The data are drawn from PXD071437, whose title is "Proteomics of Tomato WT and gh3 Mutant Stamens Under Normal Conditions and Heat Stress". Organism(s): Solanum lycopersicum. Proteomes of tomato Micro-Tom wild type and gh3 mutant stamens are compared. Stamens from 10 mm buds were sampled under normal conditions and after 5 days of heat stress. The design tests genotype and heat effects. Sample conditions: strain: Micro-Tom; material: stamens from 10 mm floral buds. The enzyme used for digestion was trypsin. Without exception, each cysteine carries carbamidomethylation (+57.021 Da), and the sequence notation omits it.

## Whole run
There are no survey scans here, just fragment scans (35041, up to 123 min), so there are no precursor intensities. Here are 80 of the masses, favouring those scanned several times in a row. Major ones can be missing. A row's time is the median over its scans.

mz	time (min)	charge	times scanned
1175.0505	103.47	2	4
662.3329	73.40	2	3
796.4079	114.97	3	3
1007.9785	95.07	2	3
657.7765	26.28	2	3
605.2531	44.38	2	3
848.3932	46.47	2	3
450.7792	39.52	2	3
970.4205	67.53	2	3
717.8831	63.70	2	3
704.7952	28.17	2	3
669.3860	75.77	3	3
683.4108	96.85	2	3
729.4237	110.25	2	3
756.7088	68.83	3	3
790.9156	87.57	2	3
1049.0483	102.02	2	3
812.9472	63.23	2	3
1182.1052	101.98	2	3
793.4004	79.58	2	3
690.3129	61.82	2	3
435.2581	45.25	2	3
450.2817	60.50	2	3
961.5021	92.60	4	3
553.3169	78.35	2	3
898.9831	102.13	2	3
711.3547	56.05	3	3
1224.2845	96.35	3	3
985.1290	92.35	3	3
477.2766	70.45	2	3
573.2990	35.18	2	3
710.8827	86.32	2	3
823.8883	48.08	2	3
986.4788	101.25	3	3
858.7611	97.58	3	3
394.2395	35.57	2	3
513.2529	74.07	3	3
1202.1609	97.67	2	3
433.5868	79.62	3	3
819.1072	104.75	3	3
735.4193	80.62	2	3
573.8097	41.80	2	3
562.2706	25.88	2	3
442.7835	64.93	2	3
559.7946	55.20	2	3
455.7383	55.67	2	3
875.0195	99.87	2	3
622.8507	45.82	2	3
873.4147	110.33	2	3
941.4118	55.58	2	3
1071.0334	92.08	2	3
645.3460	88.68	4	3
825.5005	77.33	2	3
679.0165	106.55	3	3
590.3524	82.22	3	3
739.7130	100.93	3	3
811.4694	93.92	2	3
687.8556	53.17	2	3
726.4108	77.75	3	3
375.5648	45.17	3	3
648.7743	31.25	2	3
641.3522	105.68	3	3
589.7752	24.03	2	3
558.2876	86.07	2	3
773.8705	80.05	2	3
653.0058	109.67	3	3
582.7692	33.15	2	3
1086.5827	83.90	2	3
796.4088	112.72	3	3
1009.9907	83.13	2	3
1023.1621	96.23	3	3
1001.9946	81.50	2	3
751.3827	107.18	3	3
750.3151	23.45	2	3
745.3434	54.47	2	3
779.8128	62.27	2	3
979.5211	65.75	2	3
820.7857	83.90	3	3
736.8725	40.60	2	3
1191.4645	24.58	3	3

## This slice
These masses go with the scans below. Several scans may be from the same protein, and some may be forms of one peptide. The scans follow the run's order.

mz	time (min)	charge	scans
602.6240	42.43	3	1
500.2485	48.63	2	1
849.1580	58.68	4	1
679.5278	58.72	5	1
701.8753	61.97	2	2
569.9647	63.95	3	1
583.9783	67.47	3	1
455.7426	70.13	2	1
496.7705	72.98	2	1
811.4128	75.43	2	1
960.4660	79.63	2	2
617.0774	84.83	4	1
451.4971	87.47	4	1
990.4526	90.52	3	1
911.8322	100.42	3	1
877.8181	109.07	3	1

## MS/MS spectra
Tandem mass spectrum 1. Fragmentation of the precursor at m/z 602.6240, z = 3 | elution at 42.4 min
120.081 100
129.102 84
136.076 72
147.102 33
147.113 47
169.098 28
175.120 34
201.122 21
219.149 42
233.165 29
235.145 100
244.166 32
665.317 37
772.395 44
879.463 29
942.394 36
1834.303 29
Peak labels: none made
Proposed sequence: none found

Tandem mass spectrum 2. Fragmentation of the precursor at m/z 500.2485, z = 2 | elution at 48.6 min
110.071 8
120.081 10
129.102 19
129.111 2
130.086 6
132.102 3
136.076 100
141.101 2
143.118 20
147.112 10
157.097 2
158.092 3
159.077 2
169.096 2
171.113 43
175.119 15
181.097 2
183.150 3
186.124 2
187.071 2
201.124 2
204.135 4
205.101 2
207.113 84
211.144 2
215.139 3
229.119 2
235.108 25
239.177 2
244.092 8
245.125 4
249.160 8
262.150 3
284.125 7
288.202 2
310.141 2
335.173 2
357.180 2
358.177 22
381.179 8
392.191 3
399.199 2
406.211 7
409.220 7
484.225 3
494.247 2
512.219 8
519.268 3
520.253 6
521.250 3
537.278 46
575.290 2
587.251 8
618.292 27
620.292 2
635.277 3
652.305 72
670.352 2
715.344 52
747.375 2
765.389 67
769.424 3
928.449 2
Peak labels: y1 +R at 175.12 | y2 +S at 262.15 | y3 +F at 409.22 | y4 +Q at 537.28 | y5 +D at 652.31 | y6 +I at 765.39 | y7 +Y at 928.45 | b2 +AY at 235.11 | y1-NH3 at 158.09 | y2-NH3 at 245.13 | y3-NH3 at 392.19 | y4-H2O at 519.27 | y4-NH3 at 520.25 | y5-NH3 at 635.28 | y6-H2O at 747.38 | a2 at 207.11 | int. ID-CO at 201.12 | int. ID at 229.12 | int. DQ at 244.09 | int. IDQ at 357.18 | F immonium at 120.08 | Y immonium at 136.08
Proposed sequence: AYIDQFSR (confidence 0.99)
Protein: Uncharacterized protein (LOC101255347, A0A3Q7FZZ4)
Likely co-fragmented peptide: VALPPDAMGK [z=2] - y1 at 147.11 | b2 at 171.11 | y2 at 204.14 | y3 at 335.17 | y4 at 406.21 | y6 at 618.29 | y7 at 715.34

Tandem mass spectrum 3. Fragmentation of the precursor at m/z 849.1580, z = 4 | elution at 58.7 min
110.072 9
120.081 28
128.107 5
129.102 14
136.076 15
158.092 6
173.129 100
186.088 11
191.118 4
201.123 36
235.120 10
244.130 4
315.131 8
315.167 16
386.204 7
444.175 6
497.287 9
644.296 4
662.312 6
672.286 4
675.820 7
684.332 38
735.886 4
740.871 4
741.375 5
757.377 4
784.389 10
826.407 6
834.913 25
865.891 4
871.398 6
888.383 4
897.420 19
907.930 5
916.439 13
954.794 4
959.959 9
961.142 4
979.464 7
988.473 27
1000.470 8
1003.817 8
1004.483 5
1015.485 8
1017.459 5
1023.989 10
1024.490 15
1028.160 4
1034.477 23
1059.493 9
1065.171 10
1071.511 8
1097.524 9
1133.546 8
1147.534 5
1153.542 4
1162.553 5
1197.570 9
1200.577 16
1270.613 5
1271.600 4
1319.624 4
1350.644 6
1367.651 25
Peak labels: y4 at 497.29 | y8 at 897.42 | y9 +H at 1034.48 | y10 +V at 1133.55 | y11 +H at 1270.61 | y12 +P at 1367.65 | y12 2+ at 684.33 | y13 2+ +L at 740.87 | y14 2+ +S at 784.39 | y15 2+ +T at 834.91 | y16 2+ +Y at 916.44 | y17 2+ +S at 959.96 | y18 2+ +G at 988.47 | y19 2+ +A at 1023.99 | y20 2+ +F at 1097.52 | y22 2+ +AE at 1197.57 | y29 3+ at 1065.17 | b2 +TV at 201.12 | b3 +N at 315.17 | b4 +A at 386.20 | b6 +EE at 644.30 | b7 +L at 757.38 | b11 at 1200.58 | y1-H2O at 129.10 | y9-NH3 at 1017.46 | y12-NH3 at 1350.64 | y12-NH3 2+ at 675.82 | y15-NH3 2+ at 826.41 | y16-NH3 2+ at 907.93 | y18-H2O 2+ at 979.46 | y19-NH3 2+ at 1015.49 | y21-NH3 2+ at 1153.54 | a2 at 173.13 | int. NA-CO at 158.09 | int. NA at 186.09 | int. PH at 235.12 | int. DK at 244.13 | int. NAE at 315.13 | int. NAEE at 444.18 | H immonium at 110.07 | F immonium at 120.08 | Y immonium at 136.08 | y13 2+ isotope at 741.38 | y19 2+ isotope at 1024.49
Proposed sequence: TVNAEELDKAEFAGSYTSLPHVHGNNDNHVK (confidence 0.99)
Protein: catechol oxidase (A0A3Q7HQM5)

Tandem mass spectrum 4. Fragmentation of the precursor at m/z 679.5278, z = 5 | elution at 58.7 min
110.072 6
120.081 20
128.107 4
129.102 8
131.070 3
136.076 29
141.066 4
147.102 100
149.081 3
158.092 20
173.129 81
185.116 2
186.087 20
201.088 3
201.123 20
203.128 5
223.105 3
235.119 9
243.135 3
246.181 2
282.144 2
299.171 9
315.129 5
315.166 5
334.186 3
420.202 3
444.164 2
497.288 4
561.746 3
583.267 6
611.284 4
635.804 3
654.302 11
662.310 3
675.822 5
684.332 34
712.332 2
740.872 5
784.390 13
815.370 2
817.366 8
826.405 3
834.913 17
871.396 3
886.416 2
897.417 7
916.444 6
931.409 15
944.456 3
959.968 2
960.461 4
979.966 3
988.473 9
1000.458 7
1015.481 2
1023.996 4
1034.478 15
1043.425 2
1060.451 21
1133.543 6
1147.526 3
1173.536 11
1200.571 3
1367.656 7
The same neutral mass as scan 3, at another charge and at about the same time. The peaks in common include that scan's y12 2+, y13 2+, y14 2+, y15 2+, y16 2+, y17 2+, y18 2+ and y19 2+.
Peak labels: y2 +VK at 246.18 | y4 +NH at 497.29 | y8 at 897.42 | y9 +H at 1034.48 | y10 +V at 1133.54 | y11 2+ +H at 635.80 | y12 +P at 1367.66 | y12 2+ at 684.33 | y13 2+ +L at 740.87 | y14 2+ +S at 784.39 | y15 2+ +T at 834.91 | y16 2+ +Y at 916.44 | y17 2+ +S at 959.97 | y18 2+ +G at 988.47 | y19 2+ +A at 1024.00 | y26 3+ at 960.46 | b2 +TV at 201.12 | b3 +N at 315.17 | b11 at 1200.57 | y1-H2O at 129.10 | y12-NH3 2+ at 675.82 | y15-NH3 2+ at 826.41 | y18-NH3 2+ at 979.97 | y19-NH3 2+ at 1015.48 | a2 at 173.13 | int. AE at 201.09 | int. PH at 235.12 | int. EL at 243.14 | int. NAE at 315.13 | int. PHV at 334.19 | H immonium at 110.07 | F immonium at 120.08 | Y immonium at 136.08
Proposed sequence: TVNAEELDKAEFAGSYTSLPHVHGNNDNHVK (confidence 0.99)
Protein: catechol oxidase (A0A3Q7HQM5)
Likely co-fragmented peptide: NALENYAYNMR [z=2] - b2 at 186.09 | b3 at 299.17 | y3 at 420.20 | y4 at 583.27 | y5 at 654.30 | y6 at 817.37 | y7 at 931.41 | y8 at 1060.45 | y9 at 1173.54

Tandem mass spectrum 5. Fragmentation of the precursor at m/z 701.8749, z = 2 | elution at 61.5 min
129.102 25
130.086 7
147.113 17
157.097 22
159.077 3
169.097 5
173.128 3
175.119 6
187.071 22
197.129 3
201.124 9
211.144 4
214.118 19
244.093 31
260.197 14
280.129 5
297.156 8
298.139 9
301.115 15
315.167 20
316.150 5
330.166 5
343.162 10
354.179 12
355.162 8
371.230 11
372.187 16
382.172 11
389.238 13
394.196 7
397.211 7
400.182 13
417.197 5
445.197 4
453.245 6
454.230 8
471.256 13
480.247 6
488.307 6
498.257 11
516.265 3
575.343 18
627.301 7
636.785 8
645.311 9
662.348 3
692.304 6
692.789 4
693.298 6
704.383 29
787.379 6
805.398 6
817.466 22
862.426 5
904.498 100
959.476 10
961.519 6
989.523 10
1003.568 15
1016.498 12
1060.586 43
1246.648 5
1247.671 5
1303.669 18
Peak labels: y1 +K at 147.11 | y2 +I at 260.20 | y3 +E at 389.24 | y4 +V at 488.31 | y5 +S at 575.34 | y6 +E at 704.38 | y7 +I at 817.47 | y8 +S at 904.50 | y9 +V at 1003.57 | y10 +G at 1060.59 | y12 +GE at 1246.65 | y13 +G at 1303.67 | b2 +VG at 157.10 | b3 +G at 214.12 | b4 +E at 343.16 | b5 +G at 400.18 | y1-NH3 at 130.09 | y3-H2O at 371.23 | b5-H2O at 382.17 | a2 at 129.10 | a4 at 315.17 | a5 at 372.19 | int. GE-CO at 159.08 | int. SI-CO at 173.13 | int. GE at 187.07 | int. SI at 201.12 | int. GGE at 244.09 | int. ESV-H2O at 298.14 | int. GGEG at 301.12 | int. ESV at 316.15 | int. SIE at 330.17 | int. SIES at 417.20
Proposed sequence: VGGEGVSIESVEIK (confidence 0.99)
Protein: catechol oxidase (A0A3Q7HQM5)

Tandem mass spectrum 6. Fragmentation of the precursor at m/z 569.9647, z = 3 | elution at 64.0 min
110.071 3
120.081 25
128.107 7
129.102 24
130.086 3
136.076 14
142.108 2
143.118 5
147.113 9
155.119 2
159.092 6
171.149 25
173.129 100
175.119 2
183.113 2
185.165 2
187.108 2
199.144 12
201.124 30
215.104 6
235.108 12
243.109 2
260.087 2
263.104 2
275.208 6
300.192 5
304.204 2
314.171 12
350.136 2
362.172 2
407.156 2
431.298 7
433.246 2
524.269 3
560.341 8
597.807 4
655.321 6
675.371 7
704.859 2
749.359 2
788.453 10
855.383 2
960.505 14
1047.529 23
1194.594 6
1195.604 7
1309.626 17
Peak labels: y1 +K at 147.11 | y2 +K at 275.21 | y4 +GV at 431.30 | y5 +E at 560.34 | y6 +D at 675.37 | y7 +L at 788.45 | y9 +GD at 960.51 | y10 +S at 1047.53 | y10 2+ at 524.27 | y11 +F at 1194.59 | y11 2+ at 597.81 | y12 +D at 1309.63 | y12 2+ at 655.32 | y13 2+ +V at 704.86 | b2 +TV at 201.12 | b3 +V at 300.19 | y1-H2O at 129.10 | y1-NH3 at 130.09 | b2-H2O at 183.11 | a2 at 173.13 | int. VV-CO at 171.15 | int. VD-CO at 187.11 | int. VV at 199.14 | int. VD at 215.10 | int. FS at 235.11 | int. SGD at 260.09 | int. DF at 263.10 | int. VVD at 314.17 | int. DFS at 350.14 | int. VDF at 362.17 | int. DFSG at 407.16 | F immonium at 120.08 | y11 isotope at 1195.60
Proposed sequence: TVVVDFSGDLDEGVKK (confidence 0.99)
Protein: Uncharacterized protein (LOC101255347, A0A3Q7FZZ4)

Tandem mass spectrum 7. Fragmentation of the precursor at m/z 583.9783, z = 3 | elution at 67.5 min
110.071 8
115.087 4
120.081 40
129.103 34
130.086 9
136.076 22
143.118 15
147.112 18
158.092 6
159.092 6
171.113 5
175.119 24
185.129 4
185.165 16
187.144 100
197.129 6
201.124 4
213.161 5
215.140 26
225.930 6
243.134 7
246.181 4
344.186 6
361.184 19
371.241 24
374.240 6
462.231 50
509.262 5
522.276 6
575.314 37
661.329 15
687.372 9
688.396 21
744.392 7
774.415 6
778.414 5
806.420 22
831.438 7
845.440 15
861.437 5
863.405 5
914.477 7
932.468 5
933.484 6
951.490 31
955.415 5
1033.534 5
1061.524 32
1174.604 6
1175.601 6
Peak labels: y1 +K at 147.11 | y4 +GIG at 374.24 | y7 +PTD at 687.37 | y7 2+ at 344.19 | y8 +G at 744.39 | y9 +T at 845.44 | b7 at 806.42 | y1-H2O at 129.10 | y1-NH3 at 130.09 | Y immonium at 136.08 | W immonium at 159.09
Proposed sequence: KYGSWALVTGPTDGIGK (confidence 0.90)
Protein: Uncharacterized protein (LOC101255347, A0A3Q7FZZ4)
Likely co-fragmented peptide: FVREELGTELLTGER [z=3] - y1 at 175.12 | y3 at 361.18 | y4 at 462.23 | y5 at 575.31 | b5 at 661.33 | y6 at 688.40 | b6 at 774.42 | b7 at 831.44 | b9 at 1061.52

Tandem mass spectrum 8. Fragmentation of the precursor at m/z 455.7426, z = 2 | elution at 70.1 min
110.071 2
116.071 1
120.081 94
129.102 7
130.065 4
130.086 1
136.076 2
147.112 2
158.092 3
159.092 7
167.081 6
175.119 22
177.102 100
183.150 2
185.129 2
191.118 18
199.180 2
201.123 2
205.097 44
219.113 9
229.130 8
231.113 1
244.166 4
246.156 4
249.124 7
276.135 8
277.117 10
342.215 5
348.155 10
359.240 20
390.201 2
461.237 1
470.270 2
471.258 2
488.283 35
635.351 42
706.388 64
Peak labels: y1 +R at 175.12 | y2 +A at 246.16 | y3 +L at 359.24 | y4 +E at 488.28 | y5 +F at 635.35 | y6 +A at 706.39 | b2 +GF at 205.10 | b3 +A at 276.14 | y1-NH3 at 158.09 | y2-NH3 at 229.13 | y3-NH3 at 342.22 | y4-H2O at 470.27 | y4-NH3 at 471.26 | a2 at 177.10 | int. LA at 185.13 | int. FA-CO at 191.12 | int. FA at 219.11 | int. FE-CO at 249.12 | int. FE at 277.12 | int. AFE at 348.16 | int. FEL at 390.20 | int. AFEL at 461.24 | F immonium at 120.08
Proposed sequence: GFAFELAR (confidence 0.99)
Protein: Uncharacterized protein (LOC101255347, A0A3Q7FZZ4)

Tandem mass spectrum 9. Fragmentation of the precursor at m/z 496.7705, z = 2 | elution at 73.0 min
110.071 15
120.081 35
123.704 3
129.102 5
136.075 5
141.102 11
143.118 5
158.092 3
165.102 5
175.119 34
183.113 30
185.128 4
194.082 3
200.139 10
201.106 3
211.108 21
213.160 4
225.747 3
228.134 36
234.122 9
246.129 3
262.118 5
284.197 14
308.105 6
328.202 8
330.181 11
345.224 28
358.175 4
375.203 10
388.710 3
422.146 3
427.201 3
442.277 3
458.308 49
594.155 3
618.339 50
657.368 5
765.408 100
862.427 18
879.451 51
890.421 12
Peak labels: y1 +R at 175.12 | y3 +GI at 345.22 | y4 +I at 458.31 | y5 +C at 618.34 | y6 +F at 765.41 | y7 +N at 879.45 | b2 +LN at 228.13 | b3 +F at 375.20 | y1-NH3 at 158.09 | y3-NH3 at 328.20 | y7-NH3 at 862.43 | b2-NH3 at 211.11 | b3-NH3 at 358.18 | a2 at 200.14 | int. NF-CO at 234.12 | int. NF at 262.12 | int. IGI at 284.20 | int. FC at 308.11 | int. NFC at 422.15 | F immonium at 120.08
Proposed sequence: LNFCIGIR (confidence 0.99)
Protein: Uncharacterized protein (LOC101255347, A0A3Q7FZZ4)

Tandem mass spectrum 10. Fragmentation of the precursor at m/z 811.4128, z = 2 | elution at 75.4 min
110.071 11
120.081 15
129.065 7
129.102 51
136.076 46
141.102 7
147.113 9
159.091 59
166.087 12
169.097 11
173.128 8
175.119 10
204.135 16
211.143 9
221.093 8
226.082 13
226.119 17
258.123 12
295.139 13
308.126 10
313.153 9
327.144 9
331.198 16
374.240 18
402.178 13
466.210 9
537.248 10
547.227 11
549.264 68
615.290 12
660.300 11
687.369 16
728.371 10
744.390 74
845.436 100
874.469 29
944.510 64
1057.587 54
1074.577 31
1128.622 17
Against scan 7, this peptide measures about 128.10 Da lighter. Recurring here: that scan's y1, y4, y7, y8 and y9.
Peak labels: y1 +K at 147.11 | y2 +G at 204.14 | y4 +GI at 374.24 | y7 +PTD at 687.37 | y8 +G at 744.39 | y9 +T at 845.44 | y10 +V at 944.51 | y11 +L at 1057.59 | y12 +A at 1128.62 | b2 +YG at 221.09 | b3 +S at 308.13 | y1-H2O at 129.10 | b5-H2O at 547.23 | int. WA at 258.12 | int. GSWA at 402.18 | Y immonium at 136.08 | W immonium at 159.09
Proposed sequence: YGSWALVTGPTDGIGK (confidence 0.99)
Protein: Uncharacterized protein (LOC101255347, A0A3Q7FZZ4)

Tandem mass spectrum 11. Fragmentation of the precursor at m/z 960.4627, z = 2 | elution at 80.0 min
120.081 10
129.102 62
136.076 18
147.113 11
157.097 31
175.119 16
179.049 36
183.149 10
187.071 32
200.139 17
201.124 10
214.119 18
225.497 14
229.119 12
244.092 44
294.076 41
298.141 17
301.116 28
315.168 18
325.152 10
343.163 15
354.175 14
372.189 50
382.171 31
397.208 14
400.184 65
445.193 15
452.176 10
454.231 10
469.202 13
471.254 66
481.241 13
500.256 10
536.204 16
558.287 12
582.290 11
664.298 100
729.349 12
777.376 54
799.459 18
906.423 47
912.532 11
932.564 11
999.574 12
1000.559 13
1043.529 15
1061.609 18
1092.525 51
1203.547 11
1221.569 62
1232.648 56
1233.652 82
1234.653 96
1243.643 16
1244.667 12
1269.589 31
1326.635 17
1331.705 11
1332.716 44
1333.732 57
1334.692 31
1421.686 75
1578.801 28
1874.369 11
Against scan 5, the neutral mass is about 517.18 Da heavier. Recurring here: scan 5's b2, b3, b4 and b5. Moved by the same mass: scan 5's y1 to 664.30 (y5 here), y2 to 777.38 (y6 here), y3 to 906.42 (y7 here), y5 to 1092.53 (y9 here), y6 to 1221.57 (y10 here).
Peak labels: y1 +C at 179.05 | y2 +D at 294.08 | y4 +LE at 536.20 | y5 +K at 664.30 | y6 +I at 777.38 | y7 +E at 906.42 | y9 +SV at 1092.53 | y10 +E at 1221.57 | y12 +SI at 1421.69 | b2 +VG at 157.10 | b3 +G at 214.12 | b4 +E at 343.16 | b5 +G at 400.18 | y10-H2O at 1203.55 | b4-H2O at 325.15 | b5-H2O at 382.17 | b6-H2O at 481.24 | a2 at 129.10 | a4 at 315.17 | a5 at 372.19 | int. GE at 187.07 | int. SI at 201.12 | int. VE at 229.12 | int. GGE at 244.09 | int. GGEG at 301.12 | int. ESVE at 445.19
Proposed sequence: VGGEGVSIESVEIKLEDC (confidence 0.99)
Protein: catechol oxidase (A0A3Q7HQM5)

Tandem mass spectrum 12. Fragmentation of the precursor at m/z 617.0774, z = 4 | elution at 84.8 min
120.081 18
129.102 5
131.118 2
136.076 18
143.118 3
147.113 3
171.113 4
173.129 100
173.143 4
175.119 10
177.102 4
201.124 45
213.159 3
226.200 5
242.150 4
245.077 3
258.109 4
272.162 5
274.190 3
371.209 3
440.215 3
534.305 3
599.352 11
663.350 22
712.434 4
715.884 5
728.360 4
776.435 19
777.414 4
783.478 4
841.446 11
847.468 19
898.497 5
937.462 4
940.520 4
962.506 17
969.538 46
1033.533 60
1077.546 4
Peak labels: none made
Proposed sequence: no peptide assigned

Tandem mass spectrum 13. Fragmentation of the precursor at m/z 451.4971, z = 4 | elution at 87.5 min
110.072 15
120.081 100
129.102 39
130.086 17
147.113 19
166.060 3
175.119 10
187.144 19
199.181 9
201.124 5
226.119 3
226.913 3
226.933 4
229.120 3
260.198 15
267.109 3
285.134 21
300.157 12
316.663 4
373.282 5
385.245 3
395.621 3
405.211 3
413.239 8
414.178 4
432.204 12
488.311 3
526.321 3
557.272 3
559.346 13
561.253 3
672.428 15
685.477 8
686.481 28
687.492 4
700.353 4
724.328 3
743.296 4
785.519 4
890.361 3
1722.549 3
Peak labels: y1 +K at 147.11 | y2 +I at 260.20 | y3 +L at 373.28 | y3 2+ at 187.14 | y4 +D at 488.31 | y5 +A at 559.35 | y6 +L at 672.43 | y7 +L at 785.52 | b3 +FFH at 432.20 | b4 +E at 561.25 | y1-H2O at 129.10 | y1-NH3 at 130.09 | b9-H2O 2+ at 557.27 | int. EV-CO at 201.12 | int. EV at 229.12 | int. HE at 267.11 | int. FH at 285.13 | int. LAD at 300.16 | int. LLAD at 413.24 | int. FHE at 414.18 | H immonium at 110.07 | F immonium at 120.08
Proposed sequence: FFHEVDDKLLADLIK (confidence 0.99)
Protein: Uncharacterized protein (LOC101255347, A0A3Q7FZZ4)

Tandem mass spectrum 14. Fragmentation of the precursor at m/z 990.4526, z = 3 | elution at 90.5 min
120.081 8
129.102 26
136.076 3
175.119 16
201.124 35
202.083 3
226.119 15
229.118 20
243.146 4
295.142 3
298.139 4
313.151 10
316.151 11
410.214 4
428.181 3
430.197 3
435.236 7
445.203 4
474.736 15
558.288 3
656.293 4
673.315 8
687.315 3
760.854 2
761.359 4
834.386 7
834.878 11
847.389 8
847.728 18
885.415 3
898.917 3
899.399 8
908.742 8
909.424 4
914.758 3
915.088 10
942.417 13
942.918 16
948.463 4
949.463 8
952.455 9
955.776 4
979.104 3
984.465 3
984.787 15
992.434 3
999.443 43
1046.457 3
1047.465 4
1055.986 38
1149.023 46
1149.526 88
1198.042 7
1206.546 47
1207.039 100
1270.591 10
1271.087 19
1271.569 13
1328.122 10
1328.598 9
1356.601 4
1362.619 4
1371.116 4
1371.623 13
Peak labels: y1 +R at 175.12 | y3 +PY at 435.24 | y6 2+ +NRN at 410.21 | y7 +E at 948.46 | y7 2+ at 474.74 | y10 2+ +FYD at 687.32 | y11 2+ +F at 760.85 | y12 2+ +F at 834.39 | y14 2+ +SE at 942.42 | y15 2+ +N at 999.44 | y16 2+ +L at 1055.99 | y17 2+ +W at 1149.02 | y18 2+ +D at 1206.55 | y19 2+ +K at 1270.59 | y21 2+ +SN at 1371.12 | b2 +DL at 229.12 | b3 +S at 316.15 | b4 +N at 430.20 | b5 +K at 558.29 | b6 +D at 673.32 | y8-NH3 at 1046.46 | y10-NH3 at 1356.60 | y16-NH3 2+ at 1047.47 | y21-NH3 2+ at 1362.62 | b3-H2O at 298.14 | b6-NH3 at 656.29 | a2 at 201.12 | prec-NH3 3+ at 984.79 | int. SN at 202.08 | int. NK at 243.15 | int. FF at 295.14 | int. SNKD at 445.20 | F immonium at 120.08 | Y immonium at 136.08 | y11 2+ isotope at 761.36 | y14 2+ isotope at 942.92 | y17 2+ isotope at 1149.53 | y18 2+ isotope at 1207.04 | y19 2+ isotope at 1271.09
Proposed sequence: DLSNKDWLNSEFFFYDENRNPYR (confidence 0.99)
Protein: catechol oxidase (A0A3Q7HQM5)

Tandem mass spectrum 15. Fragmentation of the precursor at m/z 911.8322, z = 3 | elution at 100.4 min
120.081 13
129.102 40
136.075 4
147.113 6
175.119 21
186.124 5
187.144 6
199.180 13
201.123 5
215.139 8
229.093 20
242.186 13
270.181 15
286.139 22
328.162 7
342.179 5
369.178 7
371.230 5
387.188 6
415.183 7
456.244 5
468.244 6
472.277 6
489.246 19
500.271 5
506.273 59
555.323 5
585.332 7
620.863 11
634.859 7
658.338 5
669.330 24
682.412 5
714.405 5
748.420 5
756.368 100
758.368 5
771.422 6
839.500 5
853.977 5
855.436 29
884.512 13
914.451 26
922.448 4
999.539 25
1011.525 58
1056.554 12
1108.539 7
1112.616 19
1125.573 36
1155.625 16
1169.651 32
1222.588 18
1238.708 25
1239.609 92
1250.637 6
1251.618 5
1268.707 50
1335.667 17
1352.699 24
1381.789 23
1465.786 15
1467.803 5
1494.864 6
Peak labels: y1 +R at 175.12 | y4 +PYA at 506.27 | y5 +Y at 669.33 | y6 +S at 756.37 | y7 +V at 855.44 | y9 +VG at 1011.53 | y10 +N at 1125.57 | y11 +N at 1239.61 | y12 +I at 1352.70 | y13 +L at 1465.79 | b2 +IK at 242.19 | b3 +E at 371.23 | b4 +T at 472.28 | b6 +IE at 714.41 | b7 +G at 771.42 | b8 +L at 884.51 | b9 +D at 999.54 | b9 2+ at 500.27 | b10 +I at 1112.62 | b11 +G at 1169.65 | b11 2+ at 585.33 | b12 +V at 1268.71 | b12 2+ at 634.86 | b13 +L at 1381.79 | b14 +I at 1494.86 | y4-NH3 at 489.25 | y10-NH3 at 1108.54 | y11-NH3 at 1222.59 | y12-NH3 at 1335.67 | int. TI-CO at 187.14 | int. TI at 215.14 | int. NN at 229.09 | int. IGV at 270.18 | int. GLD at 286.14 | int. NNV at 328.16 | int. INN at 342.18 | int. EGLD at 415.18 | Y immonium at 136.08
Proposed sequence: IKETIEGLDIGVLINNVGVSYPYAR (confidence 0.98)
Protein: Uncharacterized protein (LOC101255347, A0A3Q7FZZ4)

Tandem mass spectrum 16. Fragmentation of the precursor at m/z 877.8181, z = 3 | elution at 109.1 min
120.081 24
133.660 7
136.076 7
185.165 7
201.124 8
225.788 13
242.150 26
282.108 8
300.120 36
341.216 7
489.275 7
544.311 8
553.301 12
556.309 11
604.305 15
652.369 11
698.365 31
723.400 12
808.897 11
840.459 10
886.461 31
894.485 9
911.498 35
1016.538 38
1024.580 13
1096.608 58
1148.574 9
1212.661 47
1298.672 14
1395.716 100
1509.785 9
Peak labels: y5 at 553.30 | y6 +V at 652.37 | y7 +A at 723.40 | y8 +Y at 886.46 | y10 +PL at 1096.61 | y12 +SD at 1298.67 | y13 +P at 1395.72 | y13 2+ at 698.37 | b3 +GAI at 242.15 | b4 +V at 341.22 | b10 at 840.46 | b11 +A at 911.50 | b12 +I at 1024.58 | b11-NH3 at 894.49 | int. PSD-H2O at 282.11 | int. PSD at 300.12 | int. PLYAV at 544.31 | Y immonium at 136.08
Proposed sequence: GAIVNIGSGAAIVIPSDPLYAVYAATK (confidence 0.90)
Protein: Uncharacterized protein (LOC101255347, A0A3Q7FZZ4)

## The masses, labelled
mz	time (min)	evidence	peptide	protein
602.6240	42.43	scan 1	unassigned	-
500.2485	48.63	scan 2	AYIDQFSR	Uncharacterized protein (A0A3Q7FZZ4)
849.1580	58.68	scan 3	TVNAEELDKAEFAGSYTSLPHVHGNNDNHVK	catechol oxidase (A0A3Q7HQM5)
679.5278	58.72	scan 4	TVNAEELDKAEFAGSYTSLPHVHGNNDNHVK	catechol oxidase (A0A3Q7HQM5)
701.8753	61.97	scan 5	VGGEGVSIESVEIK	catechol oxidase (A0A3Q7HQM5)
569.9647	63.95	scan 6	TVVVDFSGDLDEGVKK	Uncharacterized protein (A0A3Q7FZZ4)
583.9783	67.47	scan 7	KYGSWALVTGPTDGIGK	Uncharacterized protein (A0A3Q7FZZ4)
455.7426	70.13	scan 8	GFAFELAR	Uncharacterized protein (A0A3Q7FZZ4)
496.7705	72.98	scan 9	LNFCIGIR	Uncharacterized protein (A0A3Q7FZZ4)
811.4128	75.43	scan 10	YGSWALVTGPTDGIGK	Uncharacterized protein (A0A3Q7FZZ4)
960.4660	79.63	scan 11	VGGEGVSIESVEIKLEDC	catechol oxidase (A0A3Q7HQM5)
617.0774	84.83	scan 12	unassigned	-
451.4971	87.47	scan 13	FFHEVDDKLLADLIK	Uncharacterized protein (A0A3Q7FZZ4)
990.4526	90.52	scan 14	DLSNKDWLNSEFFFYDENRNPYR	catechol oxidase (A0A3Q7HQM5)
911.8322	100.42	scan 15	IKETIEGLDIGVLINNVGVSYPYAR	Uncharacterized protein (A0A3Q7FZZ4)
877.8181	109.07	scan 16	GAIVNIGSGAAIVIPSDPLYAVYAATK	Uncharacterized protein (A0A3Q7FZZ4)

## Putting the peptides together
- Scans 2, 6, 7, 8, 9, 10, 13, 15 and 16: 9 peptides of Uncharacterized protein (LOC101255347, A0A3Q7FZZ4). These scans cover residues 51-75, 108-163, 186-220 and 301-308 of its 320 residues.
- Scans 3, 4, 5, 11 and 14: 4 peptides of catechol oxidase (A0A3Q7HQM5). These scans cover residues 916-938, 1043-1073 and 1104-1121 of its 1121 residues.